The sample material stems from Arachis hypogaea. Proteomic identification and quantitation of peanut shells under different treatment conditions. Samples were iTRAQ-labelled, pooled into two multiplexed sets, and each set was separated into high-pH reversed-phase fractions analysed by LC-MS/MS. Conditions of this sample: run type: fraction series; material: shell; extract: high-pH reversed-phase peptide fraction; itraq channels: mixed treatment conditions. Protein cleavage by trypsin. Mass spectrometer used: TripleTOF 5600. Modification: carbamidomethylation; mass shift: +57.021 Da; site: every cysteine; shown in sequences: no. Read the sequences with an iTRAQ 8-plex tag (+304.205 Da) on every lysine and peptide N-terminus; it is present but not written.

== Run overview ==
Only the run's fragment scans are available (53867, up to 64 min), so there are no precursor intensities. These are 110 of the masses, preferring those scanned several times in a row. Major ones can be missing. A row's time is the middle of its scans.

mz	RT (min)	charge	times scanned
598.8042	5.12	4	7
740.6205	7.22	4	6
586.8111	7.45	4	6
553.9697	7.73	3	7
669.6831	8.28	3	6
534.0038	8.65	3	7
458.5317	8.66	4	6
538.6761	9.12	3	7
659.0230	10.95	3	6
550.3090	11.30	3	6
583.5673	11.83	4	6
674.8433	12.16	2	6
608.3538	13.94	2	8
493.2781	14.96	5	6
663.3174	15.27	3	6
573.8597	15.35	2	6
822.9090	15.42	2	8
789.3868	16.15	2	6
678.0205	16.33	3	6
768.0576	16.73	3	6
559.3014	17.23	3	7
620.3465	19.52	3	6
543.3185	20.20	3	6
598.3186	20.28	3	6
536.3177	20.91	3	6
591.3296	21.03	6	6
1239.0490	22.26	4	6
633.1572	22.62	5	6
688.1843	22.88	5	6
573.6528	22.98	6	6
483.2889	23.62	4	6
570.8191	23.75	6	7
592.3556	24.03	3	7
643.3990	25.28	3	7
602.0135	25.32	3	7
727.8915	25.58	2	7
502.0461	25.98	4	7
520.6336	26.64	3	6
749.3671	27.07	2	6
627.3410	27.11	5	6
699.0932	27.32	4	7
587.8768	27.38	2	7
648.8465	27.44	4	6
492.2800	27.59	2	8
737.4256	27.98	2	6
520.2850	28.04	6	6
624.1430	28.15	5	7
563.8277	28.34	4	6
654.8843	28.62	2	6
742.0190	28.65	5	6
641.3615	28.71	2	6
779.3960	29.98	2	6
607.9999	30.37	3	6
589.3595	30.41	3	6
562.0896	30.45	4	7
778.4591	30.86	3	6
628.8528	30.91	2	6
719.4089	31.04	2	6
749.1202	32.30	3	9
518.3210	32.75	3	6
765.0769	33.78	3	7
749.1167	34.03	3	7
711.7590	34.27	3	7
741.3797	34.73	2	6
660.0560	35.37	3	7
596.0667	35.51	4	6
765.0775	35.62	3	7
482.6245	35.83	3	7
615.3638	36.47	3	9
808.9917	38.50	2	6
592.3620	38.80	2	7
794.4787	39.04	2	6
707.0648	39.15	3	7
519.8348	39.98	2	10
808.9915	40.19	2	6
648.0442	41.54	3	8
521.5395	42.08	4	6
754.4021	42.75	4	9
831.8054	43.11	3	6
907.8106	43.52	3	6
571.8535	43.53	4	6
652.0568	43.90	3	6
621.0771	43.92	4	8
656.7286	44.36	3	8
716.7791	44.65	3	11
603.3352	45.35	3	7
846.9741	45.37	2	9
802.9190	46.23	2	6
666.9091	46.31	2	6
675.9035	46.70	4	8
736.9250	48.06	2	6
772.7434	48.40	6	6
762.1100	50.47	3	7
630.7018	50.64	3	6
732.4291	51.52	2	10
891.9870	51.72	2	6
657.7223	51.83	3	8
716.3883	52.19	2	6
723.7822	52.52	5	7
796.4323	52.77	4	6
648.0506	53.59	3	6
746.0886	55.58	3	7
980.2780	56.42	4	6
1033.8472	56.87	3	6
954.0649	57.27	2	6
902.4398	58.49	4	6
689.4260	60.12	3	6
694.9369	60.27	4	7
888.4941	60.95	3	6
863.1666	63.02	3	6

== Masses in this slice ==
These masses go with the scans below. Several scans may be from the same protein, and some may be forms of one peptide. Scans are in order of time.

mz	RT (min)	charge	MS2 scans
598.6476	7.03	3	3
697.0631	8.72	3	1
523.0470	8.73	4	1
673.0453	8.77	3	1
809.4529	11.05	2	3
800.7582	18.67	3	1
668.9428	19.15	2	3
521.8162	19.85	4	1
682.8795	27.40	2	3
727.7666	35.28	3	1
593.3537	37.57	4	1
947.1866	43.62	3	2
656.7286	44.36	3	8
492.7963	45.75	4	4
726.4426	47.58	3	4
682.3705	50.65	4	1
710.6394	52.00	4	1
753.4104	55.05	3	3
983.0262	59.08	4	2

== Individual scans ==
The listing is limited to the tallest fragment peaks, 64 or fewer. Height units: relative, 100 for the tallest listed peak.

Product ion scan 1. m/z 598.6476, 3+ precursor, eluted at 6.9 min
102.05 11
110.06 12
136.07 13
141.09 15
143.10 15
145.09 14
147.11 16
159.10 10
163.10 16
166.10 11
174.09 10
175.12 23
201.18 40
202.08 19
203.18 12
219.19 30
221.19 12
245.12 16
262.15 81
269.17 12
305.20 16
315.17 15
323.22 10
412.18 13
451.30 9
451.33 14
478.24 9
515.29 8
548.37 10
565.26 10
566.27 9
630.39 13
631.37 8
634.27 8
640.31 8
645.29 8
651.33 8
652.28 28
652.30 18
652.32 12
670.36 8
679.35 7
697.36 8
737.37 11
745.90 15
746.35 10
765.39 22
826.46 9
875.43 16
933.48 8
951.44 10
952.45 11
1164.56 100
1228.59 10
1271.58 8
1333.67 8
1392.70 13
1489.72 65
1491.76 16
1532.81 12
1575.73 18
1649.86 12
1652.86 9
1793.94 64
Peak labels:
175.12,y1
245.12,y2-NH3
262.15,y2
478.24,y4
515.29,b7(2+)
565.26,y5
630.39,b3
634.27,y6-H2O
640.31,y12(2+)
652.30,y6
765.39,y7
951.44,y9
1164.56,y11
1392.70,y13
1532.81,b12
1793.94,parent
Peptide call: PIDGRGEISSSESR [99%]
Protein: ATP synthase subunit alpha, chloroplastic (atpA, A0A191UJ70)

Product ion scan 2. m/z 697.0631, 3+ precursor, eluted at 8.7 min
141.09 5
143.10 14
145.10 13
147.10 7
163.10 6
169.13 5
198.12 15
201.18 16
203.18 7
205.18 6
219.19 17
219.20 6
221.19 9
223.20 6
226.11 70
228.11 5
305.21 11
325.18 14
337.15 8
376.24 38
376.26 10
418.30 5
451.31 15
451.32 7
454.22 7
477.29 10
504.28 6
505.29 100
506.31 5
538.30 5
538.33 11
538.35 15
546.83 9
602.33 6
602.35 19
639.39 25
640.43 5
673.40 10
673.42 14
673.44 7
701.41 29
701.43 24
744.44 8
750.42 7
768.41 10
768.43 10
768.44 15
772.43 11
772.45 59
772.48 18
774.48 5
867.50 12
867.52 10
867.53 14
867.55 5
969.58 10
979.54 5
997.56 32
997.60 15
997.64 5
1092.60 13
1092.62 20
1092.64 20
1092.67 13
Peak labels:
376.24,b1
451.32,y1
477.29,a2
505.29,b2
538.30,y7-NH3(2+)
538.35,y2
602.33,y8-NH3(2+)
602.35,b3
639.39,y3
673.42,a4
701.41,b4
750.42,y4-H2O
768.44,y4
772.45,b5
867.52,y5
979.54,b7-H2O
997.56,b7
1092.62,y7
Peptide call: AEPVAPQPQVETSK [99%]
Protein: Arf-GAP domain-containing protein (Ahy_B08g092826, A0A444Y4L8)

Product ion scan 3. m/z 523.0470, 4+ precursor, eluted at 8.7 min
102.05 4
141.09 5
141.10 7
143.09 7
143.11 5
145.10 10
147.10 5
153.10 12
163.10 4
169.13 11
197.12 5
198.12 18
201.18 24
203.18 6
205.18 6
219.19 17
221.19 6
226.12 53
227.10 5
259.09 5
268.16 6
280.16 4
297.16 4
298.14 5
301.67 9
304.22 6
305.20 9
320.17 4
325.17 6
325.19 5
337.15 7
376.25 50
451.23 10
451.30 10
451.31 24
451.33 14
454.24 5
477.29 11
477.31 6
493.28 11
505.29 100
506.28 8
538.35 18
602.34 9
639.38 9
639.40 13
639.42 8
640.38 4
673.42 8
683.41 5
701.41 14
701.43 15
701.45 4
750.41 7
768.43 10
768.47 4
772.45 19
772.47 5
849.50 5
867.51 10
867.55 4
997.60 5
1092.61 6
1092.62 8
The same neutral mass as scan 2, in a different charge state and at about the same time. The peaks in common include scan 2's b4, b5, y1, y2, y3, y4, y5 and y7.
Peak labels:
198.12,int PQ-CO
226.12,int PQ
227.10,int EP
376.25,b1
451.23,int PQPQ
451.31,y1
477.29,a2
493.28,int PVAPQ
505.29,b2
538.35,y2
602.34,b3
639.40,y3
673.42,a4
683.41,b4-H2O
701.41,b4
750.41,y4-H2O
768.43,y4
772.45,b5
849.50,y5-H2O
867.51,y5
1092.62,y7
Peptide call: AEPVAPQPQVETSK [99%]
Protein: Arf-GAP domain-containing protein (Ahy_B08g092826, A0A444Y4L8)

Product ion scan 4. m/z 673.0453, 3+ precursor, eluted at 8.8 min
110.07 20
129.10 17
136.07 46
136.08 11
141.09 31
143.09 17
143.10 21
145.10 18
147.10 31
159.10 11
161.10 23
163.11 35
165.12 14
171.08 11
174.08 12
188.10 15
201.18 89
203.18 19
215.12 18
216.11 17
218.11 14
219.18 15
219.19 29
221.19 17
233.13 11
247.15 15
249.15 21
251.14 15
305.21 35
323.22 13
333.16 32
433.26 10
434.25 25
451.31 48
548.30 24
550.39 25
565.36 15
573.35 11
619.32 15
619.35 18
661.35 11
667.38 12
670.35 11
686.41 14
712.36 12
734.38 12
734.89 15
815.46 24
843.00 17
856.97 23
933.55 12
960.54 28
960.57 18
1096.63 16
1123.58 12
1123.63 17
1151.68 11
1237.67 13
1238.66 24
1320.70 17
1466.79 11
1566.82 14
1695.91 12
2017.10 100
Peak labels:
136.08,immonium Y
434.25,b1
451.31,y1
550.39,y2
619.32,b7(2+)
661.35,b8-NH3(2+)
686.41,b3-NH3
734.38,b9(2+)
815.46,b4-NH3
960.54,b5
1123.63,b6
1320.70,b8-H2O
1566.82,b10
Peptide call: ERIEQYNTEVK [99%]
Protein: ATP synthase subunit alpha, chloroplastic (atpA, A0A191UJ70)

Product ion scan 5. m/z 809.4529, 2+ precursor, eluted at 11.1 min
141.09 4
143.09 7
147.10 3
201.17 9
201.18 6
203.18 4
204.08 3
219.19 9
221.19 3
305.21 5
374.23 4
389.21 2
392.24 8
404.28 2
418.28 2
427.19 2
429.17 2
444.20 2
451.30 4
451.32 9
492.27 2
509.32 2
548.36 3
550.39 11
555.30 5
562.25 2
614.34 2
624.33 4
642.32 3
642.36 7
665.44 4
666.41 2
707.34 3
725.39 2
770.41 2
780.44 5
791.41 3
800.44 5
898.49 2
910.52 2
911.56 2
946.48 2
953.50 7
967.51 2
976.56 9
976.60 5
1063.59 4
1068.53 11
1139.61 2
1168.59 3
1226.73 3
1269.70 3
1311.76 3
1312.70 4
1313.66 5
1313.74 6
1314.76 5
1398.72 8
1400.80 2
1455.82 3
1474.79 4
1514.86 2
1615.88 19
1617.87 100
Peak labels:
392.24,b1
451.32,y1
550.39,y2
555.30,b2
614.34,a3
624.33,b3-H2O
780.44,y4
800.44,parent-H2O(2+)
953.50,b6
976.56,y6
1063.59,y7
1068.53,b7
Peptide call: SYSPVDDVK [99%]
Protein: Prolyl endopeptidase (Ahy_B09g099617, A0A444XV98)

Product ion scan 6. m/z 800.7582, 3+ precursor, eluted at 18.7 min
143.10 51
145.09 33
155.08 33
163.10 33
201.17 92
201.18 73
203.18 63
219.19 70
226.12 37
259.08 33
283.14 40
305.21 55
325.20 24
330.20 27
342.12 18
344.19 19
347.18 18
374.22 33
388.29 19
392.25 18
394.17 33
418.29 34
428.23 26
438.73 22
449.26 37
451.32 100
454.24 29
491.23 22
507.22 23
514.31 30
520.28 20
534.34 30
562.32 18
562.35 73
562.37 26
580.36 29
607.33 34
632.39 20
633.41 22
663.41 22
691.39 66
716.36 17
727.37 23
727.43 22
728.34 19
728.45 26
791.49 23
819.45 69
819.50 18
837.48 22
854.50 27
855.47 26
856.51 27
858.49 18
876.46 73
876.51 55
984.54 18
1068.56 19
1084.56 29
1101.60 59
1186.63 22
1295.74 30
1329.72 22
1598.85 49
Peak labels:
283.14,int QGP
305.21,whole tag
392.25,b1
449.26,b2
451.32,y1
562.35,b3
580.36,y2
691.39,b4
727.43,y3
819.45,b5
837.48,y4-H2O
876.46,b6
984.54,y5
1084.56,b8-NH3
1101.60,b8
Peptide call: SGIEQGPQIDSEQFEK [99%]
Protein: aldehyde dehydrogenase (NAD(+)) (Ahy_B03g062736, A0A444ZVP7)

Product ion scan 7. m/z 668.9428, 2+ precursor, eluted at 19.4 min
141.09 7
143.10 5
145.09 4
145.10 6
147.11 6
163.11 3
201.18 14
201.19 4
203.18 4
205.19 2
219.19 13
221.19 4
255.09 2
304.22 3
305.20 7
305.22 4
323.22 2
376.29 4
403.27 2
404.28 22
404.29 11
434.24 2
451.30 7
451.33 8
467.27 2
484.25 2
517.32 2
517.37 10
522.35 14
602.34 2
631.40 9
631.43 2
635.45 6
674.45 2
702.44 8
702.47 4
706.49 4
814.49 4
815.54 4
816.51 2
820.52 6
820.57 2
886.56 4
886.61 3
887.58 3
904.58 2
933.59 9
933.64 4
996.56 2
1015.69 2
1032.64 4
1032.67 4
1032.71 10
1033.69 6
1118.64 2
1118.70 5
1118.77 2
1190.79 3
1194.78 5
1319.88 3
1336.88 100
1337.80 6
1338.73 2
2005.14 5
Peak labels:
376.29,a1
404.28,b1
451.33,y1
517.37,b2
522.35,y2
631.40,b3
635.45,y3
674.45,a4
702.44,b4
706.49,y4
815.54,b5
820.52,y5
886.56,b6
933.59,y6
1336.88,parent
Peptide call: VINALAK [98%]
Protein: ATP synthase subunit alpha, chloroplastic (atpA, A0A191UJ70)

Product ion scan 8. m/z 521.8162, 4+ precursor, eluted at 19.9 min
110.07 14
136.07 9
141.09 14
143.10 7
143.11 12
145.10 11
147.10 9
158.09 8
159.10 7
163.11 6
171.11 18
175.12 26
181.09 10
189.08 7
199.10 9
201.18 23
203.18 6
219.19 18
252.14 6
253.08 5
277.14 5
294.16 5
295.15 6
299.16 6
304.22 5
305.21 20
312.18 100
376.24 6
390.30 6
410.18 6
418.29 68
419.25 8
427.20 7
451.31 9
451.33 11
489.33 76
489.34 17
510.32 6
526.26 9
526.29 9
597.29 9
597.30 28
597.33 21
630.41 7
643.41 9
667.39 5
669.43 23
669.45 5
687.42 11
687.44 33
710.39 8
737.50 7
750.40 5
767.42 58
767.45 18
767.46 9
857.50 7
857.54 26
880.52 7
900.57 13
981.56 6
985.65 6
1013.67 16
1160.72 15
Peak labels:
136.07,immonium Y
451.33,y1
630.41,b5(2+)
667.39,y3
737.50,b1
900.57,b2
985.65,a3
1013.67,b3
1160.72,b4
Peptide call: KYLFVASESK [90%]
Protein: Prolyl endopeptidase (Ahy_B09g099617, A0A444XV98)

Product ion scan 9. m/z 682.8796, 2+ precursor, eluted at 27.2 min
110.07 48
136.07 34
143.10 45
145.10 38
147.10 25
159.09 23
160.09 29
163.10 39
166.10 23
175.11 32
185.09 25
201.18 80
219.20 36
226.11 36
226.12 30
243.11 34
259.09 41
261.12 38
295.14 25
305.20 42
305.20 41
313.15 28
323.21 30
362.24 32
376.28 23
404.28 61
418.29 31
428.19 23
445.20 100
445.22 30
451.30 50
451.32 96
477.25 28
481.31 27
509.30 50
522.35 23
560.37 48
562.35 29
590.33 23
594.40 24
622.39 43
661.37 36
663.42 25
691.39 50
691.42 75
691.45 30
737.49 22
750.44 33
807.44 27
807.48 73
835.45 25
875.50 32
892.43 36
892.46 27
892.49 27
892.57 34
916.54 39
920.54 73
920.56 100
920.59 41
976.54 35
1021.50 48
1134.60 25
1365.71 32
Peak labels:
243.11,y2-H2O
261.12,y2
362.24,b1
445.20,y4
481.31,a2
509.30,b2
594.40,a3
622.39,b3
750.44,b4
920.56,b6
Peptide call: GFLQGIPSQN [98%]
Protein: NAD-dependent epimerase/dehydratase domain-containing protein (Ahy_B04g069743, A0A444ZDF2)

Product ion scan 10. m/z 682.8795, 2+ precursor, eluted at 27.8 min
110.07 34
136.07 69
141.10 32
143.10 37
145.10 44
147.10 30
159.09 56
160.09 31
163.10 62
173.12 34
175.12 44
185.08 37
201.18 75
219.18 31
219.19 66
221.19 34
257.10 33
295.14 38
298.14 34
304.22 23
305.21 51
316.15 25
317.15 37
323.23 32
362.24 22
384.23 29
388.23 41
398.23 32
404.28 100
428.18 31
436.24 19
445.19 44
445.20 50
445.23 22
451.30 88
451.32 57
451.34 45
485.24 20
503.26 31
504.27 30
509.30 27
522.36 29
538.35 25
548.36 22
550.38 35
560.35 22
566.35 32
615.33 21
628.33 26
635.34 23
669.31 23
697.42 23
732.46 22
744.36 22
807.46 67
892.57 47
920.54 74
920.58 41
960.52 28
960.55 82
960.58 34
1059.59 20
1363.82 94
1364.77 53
Same precursor as scan 9. Recurring here: that scan's b1, b2, b6 and y4.
Peak labels:
305.21,whole tag
362.24,b1
428.18,y4-NH3
445.20,y4
509.30,b2
807.46,b5
920.54,b6
Peptide call: GFLQGIPSQN [90%]
Protein: NAD-dependent epimerase/dehydratase domain-containing protein (Ahy_B04g069743, A0A444ZDF2)

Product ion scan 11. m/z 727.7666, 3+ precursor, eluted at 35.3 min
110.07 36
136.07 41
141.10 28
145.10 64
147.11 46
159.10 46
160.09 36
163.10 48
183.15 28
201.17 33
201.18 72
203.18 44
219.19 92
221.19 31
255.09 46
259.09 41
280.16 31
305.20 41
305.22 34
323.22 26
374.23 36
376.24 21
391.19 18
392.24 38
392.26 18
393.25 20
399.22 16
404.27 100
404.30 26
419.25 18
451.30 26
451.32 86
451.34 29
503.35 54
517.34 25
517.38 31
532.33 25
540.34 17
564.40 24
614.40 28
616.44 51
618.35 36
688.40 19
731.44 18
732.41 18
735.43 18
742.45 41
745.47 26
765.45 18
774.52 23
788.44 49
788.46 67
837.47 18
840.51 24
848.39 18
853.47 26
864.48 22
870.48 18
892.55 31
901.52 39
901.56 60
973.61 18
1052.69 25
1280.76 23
Peak labels:
136.07,immonium Y
392.24,b1
451.32,y1
618.35,b3
731.44,b4
742.45,y3
788.44,b5
853.47,y4-NH3
901.52,b6
1280.76,y8
Peptide call: SPEIGIPLSIQQYK [99%]
Protein: Protein VACUOLELESS1 (Ahy_B10g101447, A0A444WZQ0)

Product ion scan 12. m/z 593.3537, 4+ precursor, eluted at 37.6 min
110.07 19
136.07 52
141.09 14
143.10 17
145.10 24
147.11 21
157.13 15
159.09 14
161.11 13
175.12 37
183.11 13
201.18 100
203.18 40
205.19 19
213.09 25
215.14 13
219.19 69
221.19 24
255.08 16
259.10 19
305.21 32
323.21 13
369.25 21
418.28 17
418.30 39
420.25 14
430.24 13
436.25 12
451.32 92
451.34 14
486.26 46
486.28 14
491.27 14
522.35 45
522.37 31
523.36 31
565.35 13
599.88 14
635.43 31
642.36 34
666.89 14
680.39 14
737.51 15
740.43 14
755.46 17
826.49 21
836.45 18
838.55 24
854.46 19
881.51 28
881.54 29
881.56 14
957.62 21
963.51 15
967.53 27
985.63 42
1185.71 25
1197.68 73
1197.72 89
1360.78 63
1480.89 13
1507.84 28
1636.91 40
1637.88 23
Peak labels:
305.21,whole tag
369.25,b1(2+)
451.32,y1
522.35,y2
635.43,y3
737.51,b1
838.55,b2
957.62,a3
985.63,b3
1197.72,b5
1360.78,b6
1507.84,b7
1636.91,b8
Peptide call: KTFPDYFEVLAK [99%]
Protein: 3-phosphoshikimate 1-carboxyvinyltransferase (Ahy_A02g006334, A0A445E9D3)

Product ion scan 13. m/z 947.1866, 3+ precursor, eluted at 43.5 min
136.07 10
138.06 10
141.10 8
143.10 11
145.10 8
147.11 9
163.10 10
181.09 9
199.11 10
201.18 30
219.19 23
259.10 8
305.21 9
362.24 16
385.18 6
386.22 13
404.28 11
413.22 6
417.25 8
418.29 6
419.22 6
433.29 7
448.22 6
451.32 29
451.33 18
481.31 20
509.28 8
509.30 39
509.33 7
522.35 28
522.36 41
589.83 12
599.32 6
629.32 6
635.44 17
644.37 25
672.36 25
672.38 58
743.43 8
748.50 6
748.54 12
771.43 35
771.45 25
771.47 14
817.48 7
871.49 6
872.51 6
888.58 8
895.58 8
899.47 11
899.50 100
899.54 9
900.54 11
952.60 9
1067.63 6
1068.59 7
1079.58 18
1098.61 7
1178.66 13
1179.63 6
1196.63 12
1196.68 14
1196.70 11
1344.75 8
Peak labels:
136.07,immonium Y
305.21,whole tag
362.24,b1
448.22,int VFSN
451.32,y1
481.31,a2
509.30,b2
522.36,y2
589.83,y8-H2O(2+)
635.44,y3
644.37,a3
672.36,b3
748.54,y4
771.43,b4
888.58,y6-CH4SO
899.50,b5
952.60,y6
1079.58,b7-H2O
1178.66,b8-H2O
1179.63,b8-NH3
1196.63,y8
1196.68,b8
Peptide call: GFYVQPTVFSNVEDGM[+15.9949]LIAK [99%]
Protein: aldehyde dehydrogenase (NAD(+)) (Ahy_B03g062736, A0A444ZVP7)

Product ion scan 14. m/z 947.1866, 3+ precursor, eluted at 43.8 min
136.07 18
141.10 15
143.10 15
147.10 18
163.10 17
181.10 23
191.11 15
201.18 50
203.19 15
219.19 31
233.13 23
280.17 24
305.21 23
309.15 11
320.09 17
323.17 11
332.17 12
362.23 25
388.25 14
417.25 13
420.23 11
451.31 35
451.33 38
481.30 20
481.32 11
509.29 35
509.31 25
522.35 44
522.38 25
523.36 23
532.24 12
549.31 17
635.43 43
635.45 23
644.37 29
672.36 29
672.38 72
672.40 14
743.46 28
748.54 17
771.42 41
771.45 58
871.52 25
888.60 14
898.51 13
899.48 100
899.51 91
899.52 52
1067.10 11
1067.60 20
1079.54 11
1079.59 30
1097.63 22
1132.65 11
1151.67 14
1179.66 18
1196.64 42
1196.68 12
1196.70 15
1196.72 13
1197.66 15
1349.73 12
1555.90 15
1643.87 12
Same precursor as scan 13 and at about the same time. Recurring here: scan 13's b3, b4, b5, b8, y1, y2, y3 and y8.
Peak labels:
136.07,immonium Y
305.21,whole tag
320.09,int DGM[+15.9949]
362.23,b1
451.31,y1
481.30,a2
509.29,b2
522.35,y2
635.43,y3
644.37,a3
672.36,b3
771.42,b4
899.51,b5
1067.60,y7
1079.59,b7-H2O
1179.66,b8-NH3
1196.64,y8
1196.68,b8
1643.87,b12
Peptide call: GFYVQPTVFSNVEDGM[+15.9949]LIAK [90%]
Protein: aldehyde dehydrogenase (NAD(+)) (Ahy_B03g062736, A0A444ZVP7)

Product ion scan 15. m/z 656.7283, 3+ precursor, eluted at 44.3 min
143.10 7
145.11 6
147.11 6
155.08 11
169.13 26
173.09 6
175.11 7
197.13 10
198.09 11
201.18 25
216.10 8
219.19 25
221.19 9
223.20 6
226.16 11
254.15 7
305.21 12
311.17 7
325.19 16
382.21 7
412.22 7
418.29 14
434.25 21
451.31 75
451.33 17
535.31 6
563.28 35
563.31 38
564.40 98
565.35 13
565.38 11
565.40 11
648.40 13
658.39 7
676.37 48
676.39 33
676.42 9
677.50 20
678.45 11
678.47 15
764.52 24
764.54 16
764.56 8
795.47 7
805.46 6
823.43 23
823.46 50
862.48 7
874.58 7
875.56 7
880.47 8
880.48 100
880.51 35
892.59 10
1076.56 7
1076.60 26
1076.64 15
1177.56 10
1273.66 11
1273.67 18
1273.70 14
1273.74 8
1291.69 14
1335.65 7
Peak labels:
155.08,int GP
197.13,int PV
198.09,int QS-H2O
216.10,int QS
254.15,int GPV
325.19,int PVQ
382.21,int GPVQ
434.25,b1
451.31,y1
535.31,a2
563.31,b2
564.40,y2
648.40,a3
676.37,b3
764.52,y4
805.46,b4-H2O
823.46,b4
874.58,y5-H2O
875.56,y5-NH3
880.47,b5
892.59,y5
1076.60,b7
1273.67,b9-H2O
1291.69,b9
Peptide call: EEIFGPVQSILK [99%]
Protein: aldehyde dehydrogenase (NAD(+)) (Ahy_B03g062736, A0A444ZVP7)

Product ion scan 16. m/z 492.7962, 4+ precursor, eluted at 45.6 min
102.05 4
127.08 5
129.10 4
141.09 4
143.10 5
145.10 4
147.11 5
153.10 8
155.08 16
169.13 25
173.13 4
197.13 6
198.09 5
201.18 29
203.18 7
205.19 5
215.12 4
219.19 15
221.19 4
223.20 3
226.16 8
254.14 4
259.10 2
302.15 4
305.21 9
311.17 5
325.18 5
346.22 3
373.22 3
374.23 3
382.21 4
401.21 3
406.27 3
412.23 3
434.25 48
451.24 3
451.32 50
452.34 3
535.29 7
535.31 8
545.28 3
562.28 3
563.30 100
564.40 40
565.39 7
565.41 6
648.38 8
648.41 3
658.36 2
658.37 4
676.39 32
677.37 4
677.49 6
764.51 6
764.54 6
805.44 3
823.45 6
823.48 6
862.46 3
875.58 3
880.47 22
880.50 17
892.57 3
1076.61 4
Same neutral mass as scan 15, at another charge. Shared peaks include scan 15's b3, b4, b5, b7, y1, y2, y4 and y5.
Peak labels:
102.05,immonium E
155.08,int GP
197.13,int PV
302.15,int FGP
325.18,int PVQ
382.21,int GPVQ
406.27,a1
434.25,b1
451.32,y1
535.31,a2
545.28,b2-H2O
563.30,b2
564.40,y2
648.38,a3
658.37,b3-H2O
676.39,b3
677.49,y3
764.51,y4
805.44,b4-H2O
823.45,b4
862.46,b5-H2O
880.47,b5
892.57,y5
1076.61,b7
Peptide call: EEIFGPVQSILK [99%]
Protein: aldehyde dehydrogenase (NAD(+)) (Ahy_B03g062736, A0A444ZVP7)

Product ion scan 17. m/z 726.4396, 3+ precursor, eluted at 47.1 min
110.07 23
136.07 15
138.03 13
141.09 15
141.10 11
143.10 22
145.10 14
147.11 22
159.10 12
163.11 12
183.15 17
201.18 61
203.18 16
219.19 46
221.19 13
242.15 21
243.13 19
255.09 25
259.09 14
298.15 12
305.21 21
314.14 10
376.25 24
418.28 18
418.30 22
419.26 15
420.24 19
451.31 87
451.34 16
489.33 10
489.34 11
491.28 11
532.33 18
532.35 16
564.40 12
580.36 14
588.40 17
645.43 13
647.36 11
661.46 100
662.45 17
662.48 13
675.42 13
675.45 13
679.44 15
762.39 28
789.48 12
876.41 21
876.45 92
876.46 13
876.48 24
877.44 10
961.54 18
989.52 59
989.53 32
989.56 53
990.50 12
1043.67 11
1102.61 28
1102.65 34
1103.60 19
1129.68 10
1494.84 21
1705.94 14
Peak labels:
305.21,whole tag
418.30,b1
451.31,y1
532.33,b2
564.40,y2
647.36,b3
661.46,y3
762.39,b4
876.45,b5
989.52,b6
1102.61,b7
Peptide call: LNDDNLLLSTLPLK [99%]
Protein: protein-serine/threonine phosphatase (Ahy_B03g062361, A0A444ZUD6)

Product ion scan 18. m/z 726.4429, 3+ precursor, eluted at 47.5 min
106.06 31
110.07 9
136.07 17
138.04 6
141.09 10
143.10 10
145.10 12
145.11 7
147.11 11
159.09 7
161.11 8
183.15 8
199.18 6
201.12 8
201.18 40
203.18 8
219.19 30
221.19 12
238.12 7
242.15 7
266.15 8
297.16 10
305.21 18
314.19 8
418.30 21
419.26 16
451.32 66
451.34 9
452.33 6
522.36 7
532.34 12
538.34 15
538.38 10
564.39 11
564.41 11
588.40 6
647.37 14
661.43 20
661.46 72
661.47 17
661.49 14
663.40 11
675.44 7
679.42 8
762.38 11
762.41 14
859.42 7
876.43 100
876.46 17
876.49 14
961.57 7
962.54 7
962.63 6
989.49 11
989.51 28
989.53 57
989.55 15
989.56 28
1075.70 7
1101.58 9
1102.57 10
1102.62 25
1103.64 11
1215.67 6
The same precursor as scan 17 and at about the same time. Shared peaks include scan 17's b3, b4, b5, b6, b7, y1, y2 and y3.
Peak labels:
305.21,whole tag
418.30,b1
451.32,y1
532.34,b2
564.41,y2
647.37,b3
661.46,y3
762.38,b4
859.42,b5-NH3
876.43,b5
962.63,y6
989.53,b6
1075.70,y7
1102.62,b7
1215.67,b8
Peptide call: LNDDNLLLSTLPLK [99%]
Protein: protein-serine/threonine phosphatase (Ahy_B03g062361, A0A444ZUD6)

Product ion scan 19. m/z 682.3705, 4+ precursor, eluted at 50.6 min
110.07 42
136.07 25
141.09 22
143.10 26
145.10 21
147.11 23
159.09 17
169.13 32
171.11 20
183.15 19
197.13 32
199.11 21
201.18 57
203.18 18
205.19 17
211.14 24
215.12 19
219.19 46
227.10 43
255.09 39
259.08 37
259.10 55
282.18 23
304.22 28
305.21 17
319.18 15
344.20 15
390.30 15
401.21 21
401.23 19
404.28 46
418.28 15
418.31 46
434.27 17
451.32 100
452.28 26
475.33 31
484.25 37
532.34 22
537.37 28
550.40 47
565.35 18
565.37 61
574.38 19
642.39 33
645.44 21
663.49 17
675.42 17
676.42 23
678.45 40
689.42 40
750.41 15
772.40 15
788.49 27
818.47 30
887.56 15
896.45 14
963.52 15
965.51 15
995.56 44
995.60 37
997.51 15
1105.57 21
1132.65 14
Peak labels:
110.07,immonium H
390.30,a1
537.37,a2
565.37,b2
642.39,y6
678.45,b3
995.56,y10
Peptide call: LFLPEEEFGLDHPAANPLISGR [60%]
Protein: Alpha/beta hydrolase fold-3 domain-containing protein (Ahy_A06g029812, A0A445CUC4), if the peptide is right

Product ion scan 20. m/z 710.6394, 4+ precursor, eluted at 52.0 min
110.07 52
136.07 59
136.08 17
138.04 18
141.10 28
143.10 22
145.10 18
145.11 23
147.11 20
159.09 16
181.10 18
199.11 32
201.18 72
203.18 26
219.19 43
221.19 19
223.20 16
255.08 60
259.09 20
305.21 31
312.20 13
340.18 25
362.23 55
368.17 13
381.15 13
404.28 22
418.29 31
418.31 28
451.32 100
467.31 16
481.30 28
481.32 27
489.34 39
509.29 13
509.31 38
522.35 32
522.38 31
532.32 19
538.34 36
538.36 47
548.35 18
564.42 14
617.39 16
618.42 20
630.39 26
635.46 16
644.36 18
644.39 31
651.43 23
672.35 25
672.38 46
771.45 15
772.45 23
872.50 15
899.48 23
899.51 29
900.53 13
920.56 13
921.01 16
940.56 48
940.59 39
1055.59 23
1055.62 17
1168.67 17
The same neutral mass as scan 13, at another charge, but 9 min later. Recurring here: scan 13's b1, b2, b3, b5, y1 and y2.
Peak labels:
136.07,immonium Y
305.21,whole tag
362.23,b1
451.32,y1
481.32,a2
509.31,b2
522.35,y2
618.42,y3-NH3
672.35,b3
771.45,b4
899.48,b5
Peptide call: GFYVQPTVFSNVEDGM[+15.9949]LIAK [90%]
Protein: aldehyde dehydrogenase (NAD(+)) (Ahy_B03g062736, A0A444ZVP7)

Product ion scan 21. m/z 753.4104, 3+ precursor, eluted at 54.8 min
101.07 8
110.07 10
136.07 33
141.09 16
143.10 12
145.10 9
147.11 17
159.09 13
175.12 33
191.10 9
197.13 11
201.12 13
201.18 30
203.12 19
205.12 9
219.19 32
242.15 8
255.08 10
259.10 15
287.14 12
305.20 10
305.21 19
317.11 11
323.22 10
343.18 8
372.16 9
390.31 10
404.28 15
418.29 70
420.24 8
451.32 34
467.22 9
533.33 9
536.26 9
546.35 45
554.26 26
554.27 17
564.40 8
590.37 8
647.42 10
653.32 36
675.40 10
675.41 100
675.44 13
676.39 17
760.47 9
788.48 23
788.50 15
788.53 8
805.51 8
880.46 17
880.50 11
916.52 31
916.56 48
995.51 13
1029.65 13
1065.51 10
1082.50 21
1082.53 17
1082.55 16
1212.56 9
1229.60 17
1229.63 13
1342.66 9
Peak labels:
136.07,immonium Y
175.12,y1
287.14,y2-NH3
305.21,whole tag
317.11,int SDN
390.31,a1
418.29,b1
467.22,y3
546.35,b2
554.26,y4
653.32,y5
675.40,b3
788.48,b4
880.46,y7
916.52,b5
1082.50,y9
1212.56,y10-NH3
1229.60,y10
1342.66,y11
Peptide call: IQEIQLFSDNLVSYER [99%]
Protein: Prolyl endopeptidase (Ahy_B09g099617, A0A444XV98)

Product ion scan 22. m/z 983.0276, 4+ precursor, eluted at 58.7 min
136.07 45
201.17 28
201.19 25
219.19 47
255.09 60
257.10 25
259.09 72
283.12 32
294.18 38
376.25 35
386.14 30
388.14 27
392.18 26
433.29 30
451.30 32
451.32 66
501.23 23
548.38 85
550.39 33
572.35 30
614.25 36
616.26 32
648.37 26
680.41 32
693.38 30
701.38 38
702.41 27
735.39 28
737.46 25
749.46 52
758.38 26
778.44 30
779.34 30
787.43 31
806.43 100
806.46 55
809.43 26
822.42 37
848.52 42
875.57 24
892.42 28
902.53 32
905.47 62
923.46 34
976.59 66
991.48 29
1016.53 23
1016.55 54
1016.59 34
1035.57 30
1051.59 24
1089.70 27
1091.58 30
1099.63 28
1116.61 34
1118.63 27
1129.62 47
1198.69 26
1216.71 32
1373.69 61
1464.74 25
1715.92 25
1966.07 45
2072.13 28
Peak labels:
136.07,immonium Y
572.35,y5
648.37,b3
735.39,b4
778.44,a5
806.43,b5
991.48,y18-H2O(2+)
1016.53,y9
1016.55,b7
1129.62,y10
1198.69,b9-H2O
1464.74,y13
1715.92,b13
Peptide call: QSQSAPLTVEEQIITIYTGTN[+0.9840]GYLDSLEIGQVR [55%]; else QSQSAPLTVEEQIITIYTGTNGYLDSLEIGQVR picked at isotope +1 [35%]
Either deamidation, or the instrument picked a heavier isotope.
Protein: ATP synthase subunit alpha, chloroplastic (atpA, A0A191UJ70)

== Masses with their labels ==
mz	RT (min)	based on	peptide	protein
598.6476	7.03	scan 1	PIDGRGEISSSESR	atpA
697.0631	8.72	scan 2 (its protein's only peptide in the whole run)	AEPVAPQPQVETSK	Arf-GAP domain-containing protein (A0A444Y4L8) (rests on one peptide)
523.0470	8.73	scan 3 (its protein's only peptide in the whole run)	AEPVAPQPQVETSK	Arf-GAP domain-containing protein (A0A444Y4L8) (rests on one peptide)
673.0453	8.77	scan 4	ERIEQYNTEVK	atpA
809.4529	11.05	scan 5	SYSPVDDVK	Prolyl endopeptidase (A0A444XV98)
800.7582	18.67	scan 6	SGIEQGPQIDSEQFEK	aldehyde dehydrogenase (NAD(+)) (A0A444ZVP7)
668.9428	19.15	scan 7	VINALAK	atpA
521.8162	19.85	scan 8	KYLFVASESK	Prolyl endopeptidase (A0A444XV98)
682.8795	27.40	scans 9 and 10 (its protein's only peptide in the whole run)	GFLQGIPSQN	NAD-dependent epimerase/dehydratase domain-containing protein (A0A444ZDF2) (rests on one peptide)
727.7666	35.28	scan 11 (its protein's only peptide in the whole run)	SPEIGIPLSIQQYK	Protein VACUOLELESS1 (A0A444WZQ0) (rests on one peptide)
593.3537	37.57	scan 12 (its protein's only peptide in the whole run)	KTFPDYFEVLAK	3-phosphoshikimate 1-carboxyvinyltransferase (A0A445E9D3) (rests on one peptide)
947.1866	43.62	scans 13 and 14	GFYVQPTVFSNVEDGM[+15.9949]LIAK	aldehyde dehydrogenase (NAD(+)) (A0A444ZVP7)
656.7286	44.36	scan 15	EEIFGPVQSILK	aldehyde dehydrogenase (NAD(+)) (A0A444ZVP7)
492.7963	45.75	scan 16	EEIFGPVQSILK	aldehyde dehydrogenase (NAD(+)) (A0A444ZVP7)
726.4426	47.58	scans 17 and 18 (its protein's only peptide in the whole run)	LNDDNLLLSTLPLK	protein-serine/threonine phosphatase (A0A444ZUD6) (rests on one peptide)
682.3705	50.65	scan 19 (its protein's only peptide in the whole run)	LFLPEEEFGLDHPAANPLISGR (uncertain)	Alpha/beta hydrolase fold-3 domain-containing protein (A0A445CUC4), if the peptide is right (rests on one peptide)
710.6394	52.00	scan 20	GFYVQPTVFSNVEDGM[+15.9949]LIAK	aldehyde dehydrogenase (NAD(+)) (A0A444ZVP7)
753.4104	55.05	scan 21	IQEIQLFSDNLVSYER	Prolyl endopeptidase (A0A444XV98)
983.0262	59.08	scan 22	QSQSAPLTVEEQIITIYTGTN[+0.9840]GYLDSLEIGQVR (uncertain)	atpA

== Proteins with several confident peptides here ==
- Scans 1, 4, 7 and 22: 4 peptides of ATP synthase subunit alpha, chloroplastic (atpA, A0A191UJ70). These scans cover residues 15-25, 108-128 and 423-455 of its 510 residues.
- Scans 5, 8 and 21: 3 peptides of Prolyl endopeptidase (Ahy_B09g099617, A0A444XV98). These scans cover residues 317-326, 401-416 and 686-694 of its 776 residues.
- Scans 6, 13, 14, 15, 16 and 20: 3 peptides of aldehyde dehydrogenase (NAD(+)) (Ahy_B03g062736, A0A444ZVP7). These scans cover residues 400-415 and 441-472 of its 564 residues.